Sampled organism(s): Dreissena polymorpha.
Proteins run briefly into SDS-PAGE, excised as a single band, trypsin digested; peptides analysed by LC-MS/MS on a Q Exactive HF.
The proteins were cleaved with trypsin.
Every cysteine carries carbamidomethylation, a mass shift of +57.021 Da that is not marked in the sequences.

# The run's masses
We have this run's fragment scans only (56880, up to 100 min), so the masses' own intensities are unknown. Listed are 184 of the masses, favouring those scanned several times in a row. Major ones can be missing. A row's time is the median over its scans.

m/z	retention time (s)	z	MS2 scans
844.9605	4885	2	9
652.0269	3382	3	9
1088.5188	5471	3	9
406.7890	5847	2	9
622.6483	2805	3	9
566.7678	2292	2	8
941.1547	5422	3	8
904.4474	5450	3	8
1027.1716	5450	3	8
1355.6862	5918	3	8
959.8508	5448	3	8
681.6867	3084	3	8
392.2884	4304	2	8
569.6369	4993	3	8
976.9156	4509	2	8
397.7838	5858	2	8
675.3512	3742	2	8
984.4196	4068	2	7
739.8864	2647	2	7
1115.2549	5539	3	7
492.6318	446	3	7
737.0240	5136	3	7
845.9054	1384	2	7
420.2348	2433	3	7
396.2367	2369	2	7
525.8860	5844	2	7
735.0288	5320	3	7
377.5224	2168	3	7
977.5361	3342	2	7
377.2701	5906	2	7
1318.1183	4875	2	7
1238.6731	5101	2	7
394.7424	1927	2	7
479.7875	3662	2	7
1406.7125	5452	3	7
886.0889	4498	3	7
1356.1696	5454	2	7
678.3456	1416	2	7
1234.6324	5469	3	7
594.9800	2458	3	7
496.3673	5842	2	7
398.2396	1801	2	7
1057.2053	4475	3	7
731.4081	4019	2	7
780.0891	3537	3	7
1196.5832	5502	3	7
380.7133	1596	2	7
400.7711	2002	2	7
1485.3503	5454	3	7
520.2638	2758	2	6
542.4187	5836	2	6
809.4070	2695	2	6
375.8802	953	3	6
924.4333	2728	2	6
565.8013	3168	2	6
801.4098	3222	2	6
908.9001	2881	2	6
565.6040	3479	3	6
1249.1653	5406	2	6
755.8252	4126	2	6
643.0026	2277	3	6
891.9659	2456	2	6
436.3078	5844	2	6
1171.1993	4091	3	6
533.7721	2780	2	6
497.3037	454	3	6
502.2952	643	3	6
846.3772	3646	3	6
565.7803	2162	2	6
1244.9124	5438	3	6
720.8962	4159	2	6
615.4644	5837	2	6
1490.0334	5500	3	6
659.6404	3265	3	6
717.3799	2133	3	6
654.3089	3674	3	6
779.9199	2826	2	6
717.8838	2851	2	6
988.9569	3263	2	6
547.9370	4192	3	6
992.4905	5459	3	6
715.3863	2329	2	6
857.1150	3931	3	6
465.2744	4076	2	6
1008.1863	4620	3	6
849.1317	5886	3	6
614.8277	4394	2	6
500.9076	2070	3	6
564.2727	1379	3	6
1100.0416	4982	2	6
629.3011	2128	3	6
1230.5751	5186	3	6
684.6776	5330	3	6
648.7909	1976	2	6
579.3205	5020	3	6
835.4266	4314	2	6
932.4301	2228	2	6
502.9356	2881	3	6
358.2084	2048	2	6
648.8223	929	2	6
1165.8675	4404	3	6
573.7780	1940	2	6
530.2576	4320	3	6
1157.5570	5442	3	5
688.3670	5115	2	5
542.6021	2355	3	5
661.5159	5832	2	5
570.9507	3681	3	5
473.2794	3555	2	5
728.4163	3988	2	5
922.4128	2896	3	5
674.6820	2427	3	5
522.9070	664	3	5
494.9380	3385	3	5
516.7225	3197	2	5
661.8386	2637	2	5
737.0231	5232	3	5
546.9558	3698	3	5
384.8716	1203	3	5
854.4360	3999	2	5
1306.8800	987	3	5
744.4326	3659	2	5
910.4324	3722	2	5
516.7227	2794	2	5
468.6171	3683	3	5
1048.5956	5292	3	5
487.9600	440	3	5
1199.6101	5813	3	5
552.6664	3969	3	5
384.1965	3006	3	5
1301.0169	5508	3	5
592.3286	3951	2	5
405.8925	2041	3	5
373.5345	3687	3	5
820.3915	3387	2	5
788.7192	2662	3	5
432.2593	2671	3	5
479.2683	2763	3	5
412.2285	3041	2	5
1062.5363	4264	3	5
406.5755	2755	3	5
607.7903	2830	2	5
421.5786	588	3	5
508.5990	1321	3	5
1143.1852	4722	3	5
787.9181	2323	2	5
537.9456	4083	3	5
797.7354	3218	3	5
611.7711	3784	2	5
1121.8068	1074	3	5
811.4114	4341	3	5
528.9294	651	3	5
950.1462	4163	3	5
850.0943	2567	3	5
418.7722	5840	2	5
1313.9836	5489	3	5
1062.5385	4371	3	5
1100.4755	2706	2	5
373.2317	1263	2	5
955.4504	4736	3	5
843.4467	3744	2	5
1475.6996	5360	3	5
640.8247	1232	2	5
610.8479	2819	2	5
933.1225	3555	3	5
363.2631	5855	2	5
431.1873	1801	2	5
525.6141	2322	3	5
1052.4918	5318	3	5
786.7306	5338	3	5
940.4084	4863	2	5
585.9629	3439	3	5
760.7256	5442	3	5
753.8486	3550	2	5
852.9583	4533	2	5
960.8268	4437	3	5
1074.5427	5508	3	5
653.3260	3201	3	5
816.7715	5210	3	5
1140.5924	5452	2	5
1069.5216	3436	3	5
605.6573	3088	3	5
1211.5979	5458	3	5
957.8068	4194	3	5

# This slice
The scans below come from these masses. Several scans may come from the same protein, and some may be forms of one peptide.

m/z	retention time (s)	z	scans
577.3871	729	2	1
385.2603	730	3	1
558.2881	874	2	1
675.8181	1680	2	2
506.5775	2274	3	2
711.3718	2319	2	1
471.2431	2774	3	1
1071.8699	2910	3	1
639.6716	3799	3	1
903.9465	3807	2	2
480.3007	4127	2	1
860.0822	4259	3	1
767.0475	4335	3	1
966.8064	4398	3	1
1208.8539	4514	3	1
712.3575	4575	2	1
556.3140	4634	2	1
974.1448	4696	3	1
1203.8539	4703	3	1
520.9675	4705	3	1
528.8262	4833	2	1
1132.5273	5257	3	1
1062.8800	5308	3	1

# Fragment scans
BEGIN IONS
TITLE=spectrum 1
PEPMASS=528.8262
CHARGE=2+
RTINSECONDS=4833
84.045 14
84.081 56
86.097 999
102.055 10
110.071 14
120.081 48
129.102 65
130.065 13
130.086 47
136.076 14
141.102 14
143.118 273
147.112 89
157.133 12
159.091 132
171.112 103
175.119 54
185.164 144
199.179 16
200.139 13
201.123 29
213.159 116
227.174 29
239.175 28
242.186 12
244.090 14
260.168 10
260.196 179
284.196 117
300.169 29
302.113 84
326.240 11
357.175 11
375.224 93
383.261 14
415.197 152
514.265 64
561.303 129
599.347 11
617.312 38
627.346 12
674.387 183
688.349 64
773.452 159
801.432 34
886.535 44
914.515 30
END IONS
Peptide matches:
1) GLIVLWDIK [0.99]
Peak annotations: Imm-K-NH3 at 84.081, Imm-L/I at 86.097, y1-H2O at 129.102, y1-NH3 at 130.086, a2 at 143.118, y1 at 147.112, Imm-W at 159.091, b2 at 171.112, int. IV-CO at 185.164, int. LI-CO at 199.179, int. IV at 213.159, int. LI at 227.174, y2-H2O at 242.186, y2 at 260.196, b3 at 284.196, int. LW at 300.169, int. WD at 302.113, y3 at 375.224, b4 at 383.261, int. LWD at 415.197, int. VLWD at 514.265, y4 at 561.303, y5 at 674.387, y6 at 773.452, y7 at 886.535

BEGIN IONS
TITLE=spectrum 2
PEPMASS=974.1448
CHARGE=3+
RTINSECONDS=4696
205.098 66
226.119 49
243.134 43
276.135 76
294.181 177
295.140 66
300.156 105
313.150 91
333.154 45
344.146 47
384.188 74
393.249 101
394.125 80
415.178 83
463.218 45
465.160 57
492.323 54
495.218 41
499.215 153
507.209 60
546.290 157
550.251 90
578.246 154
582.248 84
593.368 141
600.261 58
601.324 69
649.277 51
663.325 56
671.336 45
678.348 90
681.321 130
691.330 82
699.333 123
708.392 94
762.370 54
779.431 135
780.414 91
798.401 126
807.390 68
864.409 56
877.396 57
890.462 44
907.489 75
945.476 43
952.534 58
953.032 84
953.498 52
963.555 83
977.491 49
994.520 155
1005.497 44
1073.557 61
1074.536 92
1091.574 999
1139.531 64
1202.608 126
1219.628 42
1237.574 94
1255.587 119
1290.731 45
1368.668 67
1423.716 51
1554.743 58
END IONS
Peptide matches:
1) ALDDYLADKSYIEGFQPSQADTVVFK [0.99]
Peak annotations: int. GF at 205.098, int. QP at 226.119, int. IE at 243.134, int. FQ at 276.135, y2 at 294.181, int. QPS-H2O at 295.140, b3 at 300.156, int. QPS at 313.150, int. GFQ at 333.154, int. LDD at 344.146, int. PSQA at 384.188, y3 at 393.249, int. DDY at 394.125, b4 at 415.178, int. DYLA at 463.218, y4 at 492.323, int. PSQAD at 499.215, int. LDDY at 507.209, y10²⁺ at 546.290, a5 at 550.251, b5 at 578.246, y5 at 593.368, int. PSQADT at 600.261, b6 at 691.330, y6 at 708.392, b7 at 762.370, y7 at 779.431, b8 at 877.396, y8-NH3 at 890.462, y8 at 907.489, y9-NH3 at 977.491, y9 at 994.520, b9 at 1005.497, y10-H2O at 1073.557, y10-NH3 at 1074.536, y10 at 1091.574, y11-NH3 at 1202.608, y11 at 1219.628, b11-H2O at 1237.574, b11 at 1255.587, b12 at 1368.668, y13 at 1423.716, b14 at 1554.743

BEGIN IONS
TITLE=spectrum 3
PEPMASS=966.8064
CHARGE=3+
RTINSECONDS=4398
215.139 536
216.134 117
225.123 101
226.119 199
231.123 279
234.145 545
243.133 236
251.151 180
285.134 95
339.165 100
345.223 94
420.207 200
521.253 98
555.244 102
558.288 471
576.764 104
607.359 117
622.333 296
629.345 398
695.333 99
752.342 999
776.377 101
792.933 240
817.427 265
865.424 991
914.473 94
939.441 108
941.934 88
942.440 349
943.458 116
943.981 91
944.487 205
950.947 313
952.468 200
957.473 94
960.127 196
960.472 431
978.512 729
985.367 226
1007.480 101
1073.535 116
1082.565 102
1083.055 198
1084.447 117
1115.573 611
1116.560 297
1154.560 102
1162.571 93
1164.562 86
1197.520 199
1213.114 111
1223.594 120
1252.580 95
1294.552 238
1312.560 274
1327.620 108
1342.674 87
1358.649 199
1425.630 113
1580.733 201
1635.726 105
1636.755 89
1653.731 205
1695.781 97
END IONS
Peptide matches:
1) ELNDTCHDVLDLLDKHLIGSSTGESK at M+2 [0.99]
Peak annotations: a2 at 215.139, y2-H2O at 216.134, b2-H2O at 225.123, y2 at 234.145, b2 at 243.133, int. HL at 251.151, b3-H2O at 339.165, y4 at 420.207, y5 at 521.253, b5-H2O at 555.244, y11²⁺ at 558.288, y12²⁺ at 622.333, y7 at 695.333, y8 at 752.342, y15²⁺ at 792.933, y9 at 865.424, b16-H2O²⁺ at 950.947, parent-H2O³⁺ at 960.127, parent-NH3³⁺ at 960.472, y10 at 978.512, b8 at 985.367, b17-H2O²⁺ at 1007.480, y20²⁺ at 1082.565, b9 at 1084.447, y11 at 1115.573, y21²⁺ at 1162.571, b10 at 1197.520, y22²⁺ at 1213.114, b11-H2O at 1294.552, b11 at 1312.560, y24²⁺ at 1327.620, b12 at 1425.630, b14-H2O at 1635.726, b14 at 1653.731

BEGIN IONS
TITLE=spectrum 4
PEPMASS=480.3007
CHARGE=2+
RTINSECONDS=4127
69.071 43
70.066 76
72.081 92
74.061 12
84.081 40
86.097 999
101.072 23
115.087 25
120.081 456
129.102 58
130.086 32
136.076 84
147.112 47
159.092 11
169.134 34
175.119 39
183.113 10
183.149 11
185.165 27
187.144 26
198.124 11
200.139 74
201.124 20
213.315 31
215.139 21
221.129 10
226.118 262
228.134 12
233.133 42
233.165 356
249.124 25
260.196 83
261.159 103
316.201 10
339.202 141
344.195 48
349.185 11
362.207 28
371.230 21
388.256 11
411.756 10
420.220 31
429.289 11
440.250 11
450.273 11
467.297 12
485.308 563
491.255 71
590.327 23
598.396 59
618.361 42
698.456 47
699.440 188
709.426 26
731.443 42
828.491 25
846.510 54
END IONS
Peptide matches:
1) IFTLPQLK [0.99]
Peak annotations: Imm-P at 70.066, Imm-T at 74.061, Imm-K-NH3 at 84.081, Imm-L/I at 86.097, Imm-Q at 101.072, Imm-F at 120.081, y1-H2O at 129.102, y1-NH3 at 130.086, y1 at 147.112, int. TL-CO at 187.144, int. PQ-CO at 198.124, int. TL at 215.139, int. FT-CO at 221.129, int. PQ at 226.118, a2 at 233.165, int. FT at 249.124, y2 at 260.196, b2 at 261.159, int. LPQ at 339.202, b3-H2O at 344.195, b3 at 362.207, y3-NH3 at 371.230, y3 at 388.256, int. TLPQ at 440.250, y4-H2O at 467.297, y4 at 485.308, y5 at 598.396, y6 at 699.440, y7-H2O at 828.491, y7 at 846.510
Further peaks fit a co-eluting peptide: VIQYLAYVAASSR, 3+, precursor 480.93. Ions: y1 at 175.119, y3 at 349.185, y4 at 420.220, y5 at 491.255, y6 at 590.327

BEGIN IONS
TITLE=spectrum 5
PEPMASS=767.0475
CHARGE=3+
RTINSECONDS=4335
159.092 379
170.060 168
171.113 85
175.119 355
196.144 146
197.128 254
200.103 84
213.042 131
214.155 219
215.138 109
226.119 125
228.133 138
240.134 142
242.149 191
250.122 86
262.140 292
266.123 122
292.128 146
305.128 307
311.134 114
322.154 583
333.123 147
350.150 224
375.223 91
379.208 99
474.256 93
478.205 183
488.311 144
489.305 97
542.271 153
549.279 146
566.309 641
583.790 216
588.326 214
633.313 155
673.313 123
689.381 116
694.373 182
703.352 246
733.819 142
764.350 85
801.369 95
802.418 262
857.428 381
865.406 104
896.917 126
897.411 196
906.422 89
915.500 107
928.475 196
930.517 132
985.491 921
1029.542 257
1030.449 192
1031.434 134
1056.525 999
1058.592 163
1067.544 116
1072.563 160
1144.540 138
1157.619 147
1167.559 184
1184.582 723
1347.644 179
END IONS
Peptide matches:
1) QIEKELNDTCHDVLDLLDK at M+1 [0.50]
2) QIEKELN[Deamidated]DTCHDVLDLLDK [0.05]
3) something else [0.45]
The extra dalton could be deamidation or an isotope peak.
Peak annotations (top candidate): a2 at 214.155, b2 at 242.149, y2 at 262.140, y3 at 375.223, y4 at 488.311, b12-NH3²⁺ at 733.819, b15-H2O²⁺ at 896.917, b15-NH3²⁺ at 897.411, y8 at 930.517

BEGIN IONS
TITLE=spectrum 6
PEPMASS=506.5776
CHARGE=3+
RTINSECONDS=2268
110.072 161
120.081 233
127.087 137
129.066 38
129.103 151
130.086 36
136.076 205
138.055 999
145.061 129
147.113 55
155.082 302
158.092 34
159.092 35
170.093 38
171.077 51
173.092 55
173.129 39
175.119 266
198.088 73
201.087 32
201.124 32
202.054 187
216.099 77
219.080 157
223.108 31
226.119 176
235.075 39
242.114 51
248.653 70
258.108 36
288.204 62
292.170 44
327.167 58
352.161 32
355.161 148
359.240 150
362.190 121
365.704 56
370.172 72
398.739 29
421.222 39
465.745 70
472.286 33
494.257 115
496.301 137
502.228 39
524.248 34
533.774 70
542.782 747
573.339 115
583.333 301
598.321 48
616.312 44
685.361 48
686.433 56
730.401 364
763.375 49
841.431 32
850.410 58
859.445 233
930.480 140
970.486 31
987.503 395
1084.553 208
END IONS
Peptide matches:
1) AM[Oxidation]SGAPGAEFSHALR [0.99]
Peak annotations: Imm-H at 110.072, Imm-F at 120.081, int. GA at 129.066, int. SG at 145.061, b2-CH4SO at 155.082, y1-NH3 at 158.092, int. AE-CO at 173.092, y1 at 175.119, int. SGA-H2O at 198.088, int. AE at 201.087, int. SGA at 216.099, b2 at 219.080, int. GAP at 226.119, int. M[Oxidation]S at 235.075, b3-CH4SO at 242.114, y4²⁺ at 248.653, int. GAE at 258.108, y2 at 288.204, y5²⁺ at 292.170, int. PGAE at 355.161, y3 at 359.240, y6²⁺ at 365.704, b5-CH4SO at 370.172, y7-H2O²⁺ at 421.222, y8²⁺ at 465.745, y9²⁺ at 494.257, y4 at 496.301, int. PGAEF at 502.228, b7-CH4SO at 524.248, y10-H2O²⁺ at 533.774, y10²⁺ at 542.782, y5 at 583.333, y6 at 730.401, y7-H2O at 841.431, y7 at 859.445, y8 at 930.480, y9 at 987.503, y10 at 1084.553

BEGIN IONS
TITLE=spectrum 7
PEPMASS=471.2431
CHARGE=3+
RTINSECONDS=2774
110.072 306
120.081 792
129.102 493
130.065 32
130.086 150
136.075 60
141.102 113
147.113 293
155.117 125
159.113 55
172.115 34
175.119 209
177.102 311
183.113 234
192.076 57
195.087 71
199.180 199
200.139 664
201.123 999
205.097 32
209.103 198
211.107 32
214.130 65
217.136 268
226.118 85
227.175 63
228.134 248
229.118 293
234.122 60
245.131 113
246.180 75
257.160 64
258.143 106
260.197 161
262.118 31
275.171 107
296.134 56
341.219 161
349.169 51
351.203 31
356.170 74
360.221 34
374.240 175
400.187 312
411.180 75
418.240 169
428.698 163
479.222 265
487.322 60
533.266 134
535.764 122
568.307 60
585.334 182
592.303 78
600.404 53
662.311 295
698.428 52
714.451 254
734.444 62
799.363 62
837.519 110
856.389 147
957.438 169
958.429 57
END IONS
Peptide matches:
1) DLLLTGHEDGSVR [0.99]
Peak annotations: Imm-H at 110.072, y1 at 175.119, a2 at 201.123, b2-H2O at 211.107, b2 at 229.118, y2-NH3 at 257.160, int. TGH at 296.134, y7²⁺ at 400.187, y4 at 418.240, y8²⁺ at 428.698, y9²⁺ at 479.222, y5 at 533.266, y10²⁺ at 535.764, y11²⁺ at 592.303, y6 at 662.311, y7 at 799.363, y8 at 856.389, y9 at 957.438

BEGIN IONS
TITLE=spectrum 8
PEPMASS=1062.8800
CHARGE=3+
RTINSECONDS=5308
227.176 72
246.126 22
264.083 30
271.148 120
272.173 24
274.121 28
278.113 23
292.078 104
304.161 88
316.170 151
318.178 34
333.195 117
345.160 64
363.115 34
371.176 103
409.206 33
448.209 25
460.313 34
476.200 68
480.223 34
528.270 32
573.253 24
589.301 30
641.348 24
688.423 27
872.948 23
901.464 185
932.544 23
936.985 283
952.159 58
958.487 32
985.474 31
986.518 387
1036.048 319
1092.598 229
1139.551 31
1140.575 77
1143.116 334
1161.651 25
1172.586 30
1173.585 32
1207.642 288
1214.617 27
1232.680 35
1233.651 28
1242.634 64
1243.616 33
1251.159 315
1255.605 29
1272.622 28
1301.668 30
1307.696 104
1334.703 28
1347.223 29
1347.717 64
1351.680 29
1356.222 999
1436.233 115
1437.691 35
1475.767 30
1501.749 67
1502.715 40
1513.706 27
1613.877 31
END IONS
Peptide matches:
1) IAMCPLSETLVVAGTAGQVVVLQMEREER [0.99]
Peak annotations: int. MC-CO at 264.083, int. MC at 292.078, y2 at 304.161, b3 at 316.170, int. AMC at 363.115, int. CPL at 371.176, b4 at 476.200, y7-H2O²⁺ at 480.223, int. PLSET at 528.270, b5 at 573.253, y4 at 589.301, int. PLSETL at 641.348, y15²⁺ at 872.948, y16²⁺ at 901.464, y17²⁺ at 936.985, y18²⁺ at 986.518, y19²⁺ at 1036.048, y20²⁺ at 1092.598, y21²⁺ at 1143.116, y9-NH3 at 1172.586, y9-NH3 isotope at 1173.585, y22²⁺ at 1207.642, y23-NH3²⁺ at 1242.634, y23²⁺ at 1251.159, y24²⁺ at 1307.696, y25-H2O²⁺ at 1347.223, y25-NH3²⁺ at 1347.717, y25²⁺ at 1356.222, y26²⁺ at 1436.233, y27²⁺ at 1501.749
Further peaks fit a co-eluting peptide: EASFSENEAQTMIDILLSK, 2+, precursor 1063.52. Ions: y4 at 460.313, y6 at 688.423, y8 at 932.544, y10 at 1161.651, y13 at 1475.767

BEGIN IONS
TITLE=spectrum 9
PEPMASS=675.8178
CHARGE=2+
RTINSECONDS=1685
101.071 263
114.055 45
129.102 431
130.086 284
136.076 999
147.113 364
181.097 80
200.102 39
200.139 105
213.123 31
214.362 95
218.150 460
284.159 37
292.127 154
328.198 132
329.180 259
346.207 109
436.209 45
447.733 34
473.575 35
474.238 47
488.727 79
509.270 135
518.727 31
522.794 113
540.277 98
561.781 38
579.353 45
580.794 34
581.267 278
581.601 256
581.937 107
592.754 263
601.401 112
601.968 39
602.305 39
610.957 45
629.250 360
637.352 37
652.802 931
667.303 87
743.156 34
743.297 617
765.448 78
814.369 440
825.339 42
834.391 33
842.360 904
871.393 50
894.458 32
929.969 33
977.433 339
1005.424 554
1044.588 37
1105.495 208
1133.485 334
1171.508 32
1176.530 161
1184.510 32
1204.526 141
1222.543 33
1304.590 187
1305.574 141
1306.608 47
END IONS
Peptide matches:
1) [Acetyl]-ADREDNVYQAK [0.99]
Peak annotations: Imm-Q at 101.071, b1 at 114.055, y1-H2O at 129.102, y1-NH3 at 130.086, Imm-Y at 136.076, y1 at 147.113, int. QA at 200.102, y2-H2O at 200.139, y2 at 218.150, int. YQ at 292.127, y3-H2O at 328.198, y3-NH3 at 329.180, y3 at 346.207, y4 at 509.270, y9²⁺ at 561.781, b5 at 629.250, parent-NH3²⁺ at 667.303, b6 at 743.297, a7 at 814.369, b7-NH3 at 825.339, b7 at 842.360, a8 at 977.433, b8 at 1005.424, a9 at 1105.495, b9 at 1133.485, a10 at 1176.530, b10 at 1204.526

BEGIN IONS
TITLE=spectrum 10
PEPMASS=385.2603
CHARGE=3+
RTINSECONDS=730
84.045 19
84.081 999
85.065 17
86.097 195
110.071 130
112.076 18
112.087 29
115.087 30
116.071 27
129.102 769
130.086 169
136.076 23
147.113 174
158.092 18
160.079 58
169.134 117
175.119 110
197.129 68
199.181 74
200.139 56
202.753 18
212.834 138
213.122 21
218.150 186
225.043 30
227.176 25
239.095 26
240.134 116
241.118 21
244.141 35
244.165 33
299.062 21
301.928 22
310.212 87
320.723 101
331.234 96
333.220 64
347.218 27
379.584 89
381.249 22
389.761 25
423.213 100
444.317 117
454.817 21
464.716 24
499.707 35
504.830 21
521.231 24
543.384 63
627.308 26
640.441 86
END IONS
Peptide matches:
1) KEKKPVLIAK [0.99]
Peak annotations: Imm-E-H2O at 84.045, Imm-K-NH3 at 84.081, Imm-L/I at 86.097, y1-H2O at 129.102, y1-NH3 at 130.086, y1 at 147.113, y2-H2O at 200.139, y2 at 218.150, b2-H2O at 240.134, b2-NH3 at 241.118, int. PVL at 310.212, y6²⁺ at 320.723, y3 at 331.234, b6-NH3²⁺ at 347.218, parent-NH3³⁺ at 379.584, y4 at 444.317, y9-NH3²⁺ at 504.830, y5 at 543.384, y6 at 640.441

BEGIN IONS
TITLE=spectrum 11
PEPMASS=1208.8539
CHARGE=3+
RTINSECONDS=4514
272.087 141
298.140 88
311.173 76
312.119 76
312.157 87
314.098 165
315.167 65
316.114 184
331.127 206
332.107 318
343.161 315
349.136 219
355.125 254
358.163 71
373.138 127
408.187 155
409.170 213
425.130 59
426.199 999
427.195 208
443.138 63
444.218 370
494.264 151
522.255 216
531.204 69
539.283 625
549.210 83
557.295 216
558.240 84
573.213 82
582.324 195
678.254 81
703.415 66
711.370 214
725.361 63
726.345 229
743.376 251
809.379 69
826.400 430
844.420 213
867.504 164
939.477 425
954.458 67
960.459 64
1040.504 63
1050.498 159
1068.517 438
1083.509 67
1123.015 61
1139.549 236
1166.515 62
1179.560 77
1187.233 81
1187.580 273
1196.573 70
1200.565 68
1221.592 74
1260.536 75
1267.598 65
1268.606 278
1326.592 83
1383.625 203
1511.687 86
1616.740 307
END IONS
Peptide matches:
1) DNLTLWTSDM[Oxidation]AQDGDAEQPKEQVEDIEAEDQS at M+1 [0.85]
2) something else [0.15]
Peak annotations: a3 at 315.167, int. DAE at 316.114, y3-H2O at 331.127, y3-NH3 at 332.107, b3 at 343.161, y3 at 349.136, int. EDQ-H2O at 355.125, int. EDI at 358.163, int. EDQ at 373.138, b4-H2O at 426.199, y5-H2O at 531.204, b5-H2O at 539.283, y5 at 549.210, b5 at 557.295, int. PKEQV at 582.324, y6 at 678.254, int. PKEQVE at 711.370, b6-H2O at 725.361, b6-NH3 at 726.345, b6 at 743.376, b7-H2O at 826.400, b7 at 844.420, y14 at 1616.740

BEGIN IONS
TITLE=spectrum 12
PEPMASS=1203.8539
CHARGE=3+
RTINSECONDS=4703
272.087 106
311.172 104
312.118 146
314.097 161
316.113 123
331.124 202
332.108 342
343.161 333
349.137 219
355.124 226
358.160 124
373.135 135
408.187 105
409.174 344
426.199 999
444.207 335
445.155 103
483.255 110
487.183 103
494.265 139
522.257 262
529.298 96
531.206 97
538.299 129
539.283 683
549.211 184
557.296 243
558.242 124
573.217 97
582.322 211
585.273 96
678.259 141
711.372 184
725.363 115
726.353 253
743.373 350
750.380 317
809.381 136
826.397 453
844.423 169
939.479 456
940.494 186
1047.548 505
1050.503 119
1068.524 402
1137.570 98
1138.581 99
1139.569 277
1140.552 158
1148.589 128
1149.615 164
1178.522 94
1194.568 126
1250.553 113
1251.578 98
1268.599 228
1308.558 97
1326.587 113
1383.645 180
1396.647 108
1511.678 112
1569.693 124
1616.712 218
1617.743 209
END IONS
Peptide matches:
1) DNLTLWTSDMAQDGDAEQPKEQVEDIEAEDQS at M+2 [0.65]
2) DNLTLWTSDMAQ[Deamidated]DGDAEQPKEQVEDIEAEDQS at M+1 [0.10]
3) DNLTLWTSDMAQDGDAEQ[Deamidated]PKEQVEDIEAEDQS at M+1 [0.10]
4) something else [0.15]
The extra dalton could be deamidation or an isotope peak.
Peak annotations (top candidate): int. DAE at 316.113, y3-H2O at 331.124, y3-NH3 at 332.108, b3 at 343.161, y3 at 349.137, int. EDQ-H2O at 355.124, int. EDI at 358.160, int. EDQ at 373.135, b4-H2O at 426.199, b4 at 444.207, int. EAED at 445.155, int. EQPK at 483.255, a5 at 529.298, y5-H2O at 531.206, b5-H2O at 539.283, y5 at 549.211, b5 at 557.296, int. PKEQV at 582.322, y6 at 678.259, int. PKEQVE at 711.372, b6-H2O at 725.363, b6-NH3 at 726.353, b6 at 743.373, b7-H2O at 826.397, b7 at 844.423, y14 at 1616.712

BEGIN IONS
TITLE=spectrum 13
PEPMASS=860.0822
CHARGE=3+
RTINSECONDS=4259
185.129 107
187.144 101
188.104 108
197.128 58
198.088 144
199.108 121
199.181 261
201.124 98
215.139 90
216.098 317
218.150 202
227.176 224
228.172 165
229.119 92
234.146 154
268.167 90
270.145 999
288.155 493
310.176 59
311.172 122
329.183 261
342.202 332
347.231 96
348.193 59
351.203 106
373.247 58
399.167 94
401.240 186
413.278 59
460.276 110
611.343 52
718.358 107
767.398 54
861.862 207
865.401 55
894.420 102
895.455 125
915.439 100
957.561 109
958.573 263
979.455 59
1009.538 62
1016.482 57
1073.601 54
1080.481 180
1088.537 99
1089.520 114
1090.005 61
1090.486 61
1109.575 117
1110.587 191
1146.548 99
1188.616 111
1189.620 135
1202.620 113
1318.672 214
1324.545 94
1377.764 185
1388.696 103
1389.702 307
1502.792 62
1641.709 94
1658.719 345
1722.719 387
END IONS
Peptide matches:
1) SSIILDVKPWDDETNM[Oxidation]EELEAK [0.90]
Peak annotations: y2-NH3 at 201.124, y2 at 218.150, b3-H2O at 270.145, b3 at 288.155, y3-H2O at 329.183, int. ILD at 342.202, a4 at 373.247, int. PWD at 399.167, b4 at 401.240, y4 at 460.276, b6-H2O at 611.343, y6 at 718.358, y14²⁺ at 861.862, y7 at 865.401, y8-CH4SO at 915.439, y8 at 979.455, y9 at 1080.481, y18²⁺ at 1089.520, y11 at 1324.545, y14-CH4SO at 1658.719, y14 at 1722.719

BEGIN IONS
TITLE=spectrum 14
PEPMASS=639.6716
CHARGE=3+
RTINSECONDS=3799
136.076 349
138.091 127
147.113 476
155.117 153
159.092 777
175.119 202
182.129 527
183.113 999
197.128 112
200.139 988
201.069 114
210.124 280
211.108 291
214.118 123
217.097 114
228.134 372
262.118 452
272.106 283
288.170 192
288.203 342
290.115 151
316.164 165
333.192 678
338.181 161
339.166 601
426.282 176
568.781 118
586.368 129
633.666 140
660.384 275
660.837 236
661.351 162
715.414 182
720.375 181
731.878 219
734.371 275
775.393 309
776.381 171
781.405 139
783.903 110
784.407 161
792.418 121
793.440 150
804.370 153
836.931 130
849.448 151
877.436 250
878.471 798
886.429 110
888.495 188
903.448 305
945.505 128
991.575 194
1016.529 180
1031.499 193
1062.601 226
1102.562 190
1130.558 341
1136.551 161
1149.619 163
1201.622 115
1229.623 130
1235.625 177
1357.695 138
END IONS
Peptide matches:
1) QVQVNIVGDRDNFVWK [0.90]
Peak annotations: y1 at 147.113, Imm-W at 159.092, a2 at 200.139, b2-H2O at 210.124, b2-NH3 at 211.108, int. VN at 214.118, b2 at 228.134, int. NF at 262.118, y2-NH3 at 316.164, y2 at 333.192, b3-H2O at 338.181, b3-NH3 at 339.166, y9²⁺ at 568.781, parent-H2O³⁺ at 633.666, b12-H2O²⁺ at 660.837, y12²⁺ at 731.878, b13-H2O²⁺ at 734.371, y13²⁺ at 781.405, b14-H2O²⁺ at 783.903, b14-NH3²⁺ at 784.407, y14-NH3²⁺ at 836.931, b15-NH3²⁺ at 877.436, y9 at 1136.551, y10 at 1235.625

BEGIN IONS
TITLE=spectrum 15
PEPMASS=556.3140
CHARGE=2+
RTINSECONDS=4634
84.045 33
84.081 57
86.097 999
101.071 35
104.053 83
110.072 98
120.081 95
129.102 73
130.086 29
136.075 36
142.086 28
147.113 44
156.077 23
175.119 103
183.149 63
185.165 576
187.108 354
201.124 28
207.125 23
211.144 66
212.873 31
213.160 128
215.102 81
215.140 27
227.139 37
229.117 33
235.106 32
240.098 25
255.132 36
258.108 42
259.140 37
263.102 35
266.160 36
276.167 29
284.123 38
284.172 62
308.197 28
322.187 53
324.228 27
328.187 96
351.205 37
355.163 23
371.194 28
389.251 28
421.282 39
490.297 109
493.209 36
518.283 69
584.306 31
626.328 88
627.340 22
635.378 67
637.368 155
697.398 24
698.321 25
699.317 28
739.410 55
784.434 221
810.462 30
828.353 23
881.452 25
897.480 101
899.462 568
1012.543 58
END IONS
Peptide matches:
1) VIDFFTITR [0.99]
Peak annotations: Imm-L/I at 86.097, Imm-F at 120.081, y1 at 175.119, a2 at 185.165, int. ID-CO at 201.124, b2 at 213.160, int. TI at 215.140, int. ID at 229.117, int. DF-CO at 235.106, y2-NH3 at 259.140, int. DF at 263.102, y2 at 276.167, b3 at 328.187, y3 at 389.251, y4 at 490.297, y5 at 637.368, y6 at 784.434, y7-H2O at 881.452, y7 at 899.462, y8 at 1012.543

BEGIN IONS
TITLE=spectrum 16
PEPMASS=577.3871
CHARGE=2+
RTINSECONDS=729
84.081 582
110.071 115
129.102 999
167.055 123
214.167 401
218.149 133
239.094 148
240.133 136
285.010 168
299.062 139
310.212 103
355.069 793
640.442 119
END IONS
Peptide matches:
1) KEKKPVLIAK [0.60]
2) something else [0.40]
Peak annotations: Imm-K-NH3 at 84.081, y1-H2O at 129.102, y2 at 218.149, b2-H2O at 240.133, y6 at 640.442

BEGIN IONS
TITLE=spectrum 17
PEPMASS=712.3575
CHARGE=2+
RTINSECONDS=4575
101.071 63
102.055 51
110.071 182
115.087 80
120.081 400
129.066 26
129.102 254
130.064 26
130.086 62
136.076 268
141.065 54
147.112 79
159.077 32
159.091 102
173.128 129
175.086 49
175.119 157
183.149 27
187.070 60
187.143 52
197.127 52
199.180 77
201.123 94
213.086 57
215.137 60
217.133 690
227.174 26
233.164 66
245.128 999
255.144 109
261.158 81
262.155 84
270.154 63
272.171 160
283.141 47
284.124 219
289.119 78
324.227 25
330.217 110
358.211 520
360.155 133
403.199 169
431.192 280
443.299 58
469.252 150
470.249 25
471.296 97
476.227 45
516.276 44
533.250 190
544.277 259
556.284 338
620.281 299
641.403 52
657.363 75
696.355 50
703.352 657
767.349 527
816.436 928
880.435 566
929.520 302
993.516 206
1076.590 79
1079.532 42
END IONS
Peptide matches:
1) ADPFIIFSGGM[Oxidation]PR [0.99]
Peak annotations: Imm-F at 120.081, a2 at 159.077, y1 at 175.119, b2 at 187.070, y2-NH3 at 255.144, y2 at 272.171, b3 at 284.124, int. PFI at 358.211, int. DPF at 360.155, a4 at 403.199, b4 at 431.192, y5-CH4SO at 469.252, int. PFII at 471.296, y4 at 476.227, y5 at 533.250, b5 at 544.277, y6-CH4SO at 556.284, y6 at 620.281, b6 at 657.363, parent-H2O²⁺ at 703.352, y7 at 767.349, y8-CH4SO at 816.436, y8 at 880.435, y9-CH4SO at 929.520, y9 at 993.516, y10-CH4SO at 1076.590

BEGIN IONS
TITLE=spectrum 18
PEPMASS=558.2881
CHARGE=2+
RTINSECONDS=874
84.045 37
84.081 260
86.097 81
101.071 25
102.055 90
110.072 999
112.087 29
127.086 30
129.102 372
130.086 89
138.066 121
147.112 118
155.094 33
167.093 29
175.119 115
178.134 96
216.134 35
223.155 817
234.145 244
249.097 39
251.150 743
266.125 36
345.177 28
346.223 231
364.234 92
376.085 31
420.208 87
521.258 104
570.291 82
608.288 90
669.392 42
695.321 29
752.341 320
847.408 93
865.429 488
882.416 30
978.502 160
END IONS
Peptide matches:
1) HLIGSSTGESK [0.99]
Peak annotations: Imm-E-H2O at 84.045, Imm-K-NH3 at 84.081, Imm-L/I at 86.097, Imm-E at 102.055, Imm-H at 110.072, y1-H2O at 129.102, y1-NH3 at 130.086, y1 at 147.112, y2-H2O at 216.134, a2 at 223.155, y2 at 234.145, b2 at 251.150, y3-H2O at 345.177, b3-H2O at 346.223, b3 at 364.234, y4 at 420.208, y5 at 521.258, y6 at 608.288, y7 at 695.321, y8 at 752.341, y9-H2O at 847.408, y9 at 865.429, y10 at 978.502

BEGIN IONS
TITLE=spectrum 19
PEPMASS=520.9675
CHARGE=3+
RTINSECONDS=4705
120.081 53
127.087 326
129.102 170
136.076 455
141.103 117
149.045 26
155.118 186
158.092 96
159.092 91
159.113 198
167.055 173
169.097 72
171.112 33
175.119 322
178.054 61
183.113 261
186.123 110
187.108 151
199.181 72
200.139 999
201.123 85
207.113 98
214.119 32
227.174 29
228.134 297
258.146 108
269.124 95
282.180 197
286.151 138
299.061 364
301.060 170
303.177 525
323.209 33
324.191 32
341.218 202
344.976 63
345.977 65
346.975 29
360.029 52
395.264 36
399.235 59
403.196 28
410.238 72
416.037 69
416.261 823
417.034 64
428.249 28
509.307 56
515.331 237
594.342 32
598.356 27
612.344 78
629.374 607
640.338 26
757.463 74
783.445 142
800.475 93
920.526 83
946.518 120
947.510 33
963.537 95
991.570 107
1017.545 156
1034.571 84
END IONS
Peptide matches:
1) NLLSVAYK[Carbamyl]NVIGAR [0.90]
Peak annotations: Imm-Y at 136.076, y1-NH3 at 158.092, int. SV-CO at 159.113, int. SV-H2O at 169.097, int. VA at 171.112, y1 at 175.119, int. LS-H2O at 183.113, int. NV-CO at 186.123, int. SV at 187.108, int. LL-CO at 199.181, a2 at 200.139, int. LS at 201.123, int. NV at 214.119, int. LL at 227.174, b2 at 228.134, int. SVA at 258.146, y3-NH3 at 286.151, y3 at 303.177, b3-H2O at 323.209, b3-NH3 at 324.191, b3 at 341.218, y4-NH3 at 399.235, b4-H2O at 410.238, y4 at 416.261, b4 at 428.249, b5-H2O at 509.307, y5 at 515.331, b6 at 598.356, y6-NH3 at 612.344, y6 at 629.374, y7-NH3 at 783.445, y7 at 800.475, y8-NH3 at 946.518, y8 at 963.537, y9-NH3 at 1017.545, y9 at 1034.571

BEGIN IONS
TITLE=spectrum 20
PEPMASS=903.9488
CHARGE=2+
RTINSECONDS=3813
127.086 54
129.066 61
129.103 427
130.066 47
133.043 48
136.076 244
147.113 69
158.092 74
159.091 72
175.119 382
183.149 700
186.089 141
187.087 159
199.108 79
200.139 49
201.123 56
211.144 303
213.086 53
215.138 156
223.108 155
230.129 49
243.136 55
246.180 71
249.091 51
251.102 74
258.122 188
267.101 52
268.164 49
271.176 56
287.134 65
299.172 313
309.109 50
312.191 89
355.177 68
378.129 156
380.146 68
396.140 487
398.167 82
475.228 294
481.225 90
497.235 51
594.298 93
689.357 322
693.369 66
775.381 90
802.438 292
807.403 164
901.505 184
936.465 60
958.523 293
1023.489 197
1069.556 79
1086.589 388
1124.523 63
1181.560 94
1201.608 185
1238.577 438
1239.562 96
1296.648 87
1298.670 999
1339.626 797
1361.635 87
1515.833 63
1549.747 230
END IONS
Peptide matches:
1) AWPITGGTSENVNGFTR [0.90]
Peak annotations: y1-NH3 at 158.092, Imm-W at 159.091, y1 at 175.119, a2 at 230.129, b2 at 258.122, int. PIT at 312.191, b3 at 355.177, y5 at 594.298, y6 at 693.369, y15²⁺ at 775.381, y7 at 807.403, y8 at 936.465, y9 at 1023.489, y10 at 1124.523, y11 at 1181.560, y12 at 1238.577, y13 at 1339.626, y15 at 1549.747

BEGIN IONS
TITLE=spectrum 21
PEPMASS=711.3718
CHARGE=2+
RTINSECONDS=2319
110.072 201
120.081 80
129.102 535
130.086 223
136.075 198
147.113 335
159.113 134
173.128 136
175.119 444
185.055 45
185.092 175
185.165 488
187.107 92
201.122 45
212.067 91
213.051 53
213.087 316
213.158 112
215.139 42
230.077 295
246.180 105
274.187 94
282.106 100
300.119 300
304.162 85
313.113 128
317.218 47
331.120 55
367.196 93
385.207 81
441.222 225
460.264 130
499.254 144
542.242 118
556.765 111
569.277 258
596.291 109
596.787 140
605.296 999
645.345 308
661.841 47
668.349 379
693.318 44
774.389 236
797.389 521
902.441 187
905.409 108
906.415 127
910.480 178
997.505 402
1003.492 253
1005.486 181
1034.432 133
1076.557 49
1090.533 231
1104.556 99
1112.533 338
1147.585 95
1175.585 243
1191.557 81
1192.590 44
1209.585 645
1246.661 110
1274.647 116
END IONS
Peptide matches:
1) VLPDSLEVQHER [0.99]
Peak annotations: Imm-H at 110.072, int. SL-CO at 173.128, y1 at 175.119, int. PD-CO at 185.092, a2 at 185.165, int. SL at 201.122, int. PD at 213.087, b2 at 213.158, int. PDS-H2O at 282.106, int. PDS at 300.119, y2 at 304.162, y3 at 441.222, y8²⁺ at 499.254, int. PDSLE at 542.242, y9²⁺ at 556.765, y4 at 569.277, y10-H2O²⁺ at 596.291, y10-NH3²⁺ at 596.787, y10²⁺ at 605.296, y11²⁺ at 661.841, y5 at 668.349, y6 at 797.389, y7 at 910.480, y8 at 997.505, y9 at 1112.533, y10-H2O at 1191.557, y10 at 1209.585

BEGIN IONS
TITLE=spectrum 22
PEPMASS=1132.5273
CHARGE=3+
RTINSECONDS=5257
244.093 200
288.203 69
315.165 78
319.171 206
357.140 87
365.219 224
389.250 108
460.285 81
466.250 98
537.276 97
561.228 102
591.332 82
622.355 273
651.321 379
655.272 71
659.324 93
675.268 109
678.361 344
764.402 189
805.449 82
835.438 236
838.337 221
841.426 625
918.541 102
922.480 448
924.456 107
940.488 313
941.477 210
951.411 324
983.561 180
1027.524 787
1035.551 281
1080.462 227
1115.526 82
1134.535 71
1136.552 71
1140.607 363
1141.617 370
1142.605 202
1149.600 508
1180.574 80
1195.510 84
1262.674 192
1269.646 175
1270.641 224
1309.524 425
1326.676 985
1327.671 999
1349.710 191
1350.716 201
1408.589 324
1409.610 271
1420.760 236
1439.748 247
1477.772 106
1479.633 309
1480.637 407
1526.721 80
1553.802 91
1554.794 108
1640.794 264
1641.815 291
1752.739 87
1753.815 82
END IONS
Peptide matches:
1) SRSDDNYLENDVACLSN[Deamidated]LGELSVYSMATLR at M+2 [0.85]
2) something else [0.15]
Peak annotations: int. EN at 244.093, y2 at 288.203, y3 at 389.250, y4 at 460.285, b5 at 561.228, y5 at 591.332, b11²⁺ at 655.272, b6 at 675.268, y6 at 678.361, b7 at 838.337, y7 at 841.426, y8-H2O at 922.480, y8 at 940.488, b8 at 951.411, y9 at 1027.524, b9 at 1080.462, y10 at 1140.607, y10 isotope at 1141.617, y11 at 1269.646, y11 isotope at 1270.641, b11 at 1309.524, y12 at 1326.676, y12 isotope at 1327.671, b12 at 1408.589, y13 at 1439.748, b13 at 1479.633, b13 isotope at 1480.637, y14 at 1554.794, y15 at 1641.815, b15 at 1752.739

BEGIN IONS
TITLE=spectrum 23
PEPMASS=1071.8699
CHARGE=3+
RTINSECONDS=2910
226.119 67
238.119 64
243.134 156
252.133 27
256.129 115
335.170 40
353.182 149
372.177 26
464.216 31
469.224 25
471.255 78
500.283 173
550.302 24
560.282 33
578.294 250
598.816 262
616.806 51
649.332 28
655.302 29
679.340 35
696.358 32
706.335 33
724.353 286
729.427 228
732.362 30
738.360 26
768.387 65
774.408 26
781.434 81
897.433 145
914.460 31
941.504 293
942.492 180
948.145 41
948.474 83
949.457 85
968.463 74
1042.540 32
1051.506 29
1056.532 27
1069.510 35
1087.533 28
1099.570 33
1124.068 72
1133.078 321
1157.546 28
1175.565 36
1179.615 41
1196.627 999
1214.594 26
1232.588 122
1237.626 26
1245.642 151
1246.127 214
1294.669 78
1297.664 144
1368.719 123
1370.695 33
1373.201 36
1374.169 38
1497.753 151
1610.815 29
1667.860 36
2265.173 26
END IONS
Peptide matches:
1) IEEPPGTPQPGPSTSAGIEATPGTPDTKPVER [0.99]
Peak annotations: int. PQ at 226.119, int. PGT-H2O at 238.119, b2 at 243.134, int. PPG at 252.133, int. PGT at 256.129, int. PPGT at 353.182, b3 at 372.177, b4 at 469.224, y8²⁺ at 471.255, y4 at 500.283, int. PPGTPQ at 578.294, y11²⁺ at 598.816, y12²⁺ at 649.332, a7 at 696.358, b7-H2O at 706.335, b7 at 724.353, y6 at 729.427, y8 at 941.504, y29³⁺ at 948.145, y29³⁺ isotope at 948.474, b9 at 949.457, y9 at 1042.540, y10 at 1099.570, y23-H2O²⁺ at 1124.068, y23²⁺ at 1133.078, y11-NH3 at 1179.615, y11 at 1196.627, y25²⁺ at 1245.642, y12 at 1297.664, y13 at 1368.719, y28²⁺ at 1373.201, y14 at 1497.753, y15 at 1610.815, y16 at 1667.860, y23 at 2265.173

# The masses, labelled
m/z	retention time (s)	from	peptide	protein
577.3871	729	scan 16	KEKKPVLIAK (uncertain)	Elongation factor 1-beta (A0A9D4DBS4), if the peptide is right
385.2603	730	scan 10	KEKKPVLIAK	Elongation factor 1-beta (A0A9D4DBS4)
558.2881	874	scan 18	HLIGSSTGESK	14-3-3 protein epsilon (A0A9D4S663)
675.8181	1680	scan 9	[Acetyl]-ADREDNVYQAK	14-3-3 protein epsilon (A0A9D4S663)
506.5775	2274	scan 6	AM[Oxidation]SGAPGAEFSHALR	a variant or close relative of Elongation factor 1-beta (A0A9D4DBS4)
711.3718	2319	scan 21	VLPDSLEVQHER	Lethal giant larvae homologue 2 domain-containing protein (A0A9D4RMQ0)
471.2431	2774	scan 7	DLLLTGHEDGSVR	Lethal giant larvae homologue 2 domain-containing protein (A0A9D4RMQ0)
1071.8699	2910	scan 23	IEEPPGTPQPGPSTSAGIEATPGTPDTKPVER	Lethal giant larvae homologue 2 domain-containing protein (A0A9D4RMQ0)
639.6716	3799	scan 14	QVQVNIVGDRDNFVWK	Lethal giant larvae homologue 2 domain-containing protein (A0A9D4RMQ0)
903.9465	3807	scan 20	AWPITGGTSENVNGFTR	Lethal giant larvae homologue 2 domain-containing protein (A0A9D4RMQ0)
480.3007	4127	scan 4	IFTLPQLK	Lethal giant larvae homologue 2 domain-containing protein (A0A9D4RMQ0)
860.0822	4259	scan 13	SSIILDVKPWDDETNM[Oxidation]EELEAK	Elongation factor 1-beta (A0A9D4DBS4)
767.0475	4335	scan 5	QIEKELNDTCHDVLDLLDK at M+1 (uncertain)	14-3-3 protein epsilon (A0A9D4S663), if the peptide is right
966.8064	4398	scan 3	ELNDTCHDVLDLLDKHLIGSSTGESK at M+2	14-3-3 protein epsilon (A0A9D4S663)
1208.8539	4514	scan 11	DNLTLWTSDM[Oxidation]AQDGDAEQPKEQVEDIEAEDQS at M+1	14-3-3 protein epsilon (A0A9D4S663)
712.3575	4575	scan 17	ADPFIIFSGGM[Oxidation]PR	Lethal giant larvae homologue 2 domain-containing protein (A0A9D4RMQ0)
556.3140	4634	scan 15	VIDFFTITR	Lethal giant larvae homologue 2 domain-containing protein (A0A9D4RMQ0)
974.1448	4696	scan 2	ALDDYLADKSYIEGFQPSQADTVVFK	Elongation factor 1-beta (A0A9D4DBS4)
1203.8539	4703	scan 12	DNLTLWTSDMAQDGDAEQPKEQVEDIEAEDQS at M+2 (uncertain)	14-3-3 protein epsilon (A0A9D4S663)
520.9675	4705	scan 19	NLLSVAYK[Carbamyl]NVIGAR	14-3-3 protein epsilon (A0A9D4S663)
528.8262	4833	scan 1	GLIVLWDIK	Lethal giant larvae homologue 2 domain-containing protein (A0A9D4RMQ0)
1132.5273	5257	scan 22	SRSDDNYLENDVACLSN[Deamidated]LGELSVYSMATLR at M+2	Lethal giant larvae homologue 2 domain-containing protein (A0A9D4RMQ0)
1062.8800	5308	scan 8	IAMCPLSETLVVAGTAGQVVVLQMEREER	Lethal giant larvae homologue 2 domain-containing protein (A0A9D4RMQ0)

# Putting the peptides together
- Scans 1, 4, 7, 8, 14, 15, 17, 20, 21, 22 and 23: 11 peptides of Lethal giant larvae homologue 2 domain-containing protein (DPMN_035225, A0A9D4RMQ0). These scans cover residues 208-216, 288-300, 326-334, 419-448, 509-537, 543-558, 678-709, 799-810, 832-839 and 864-893 of its 1100 residues.
- Scans 2, 6, 10 and 13: 4 peptides of Elongation factor 1-beta (DPMN_048527, A0A9D4DBS4) or of its close relatives. Scan 16 may belong here too.
- Scans 3, 9, 11, 12, 18 and 19: 5 peptides of 14-3-3 protein epsilon (DPMN_015443, A0A9D4S663). These scans cover residues 2-12, 43-56, 93-118 and 226-257 of its 257 residues. Scan 5 may belong here too.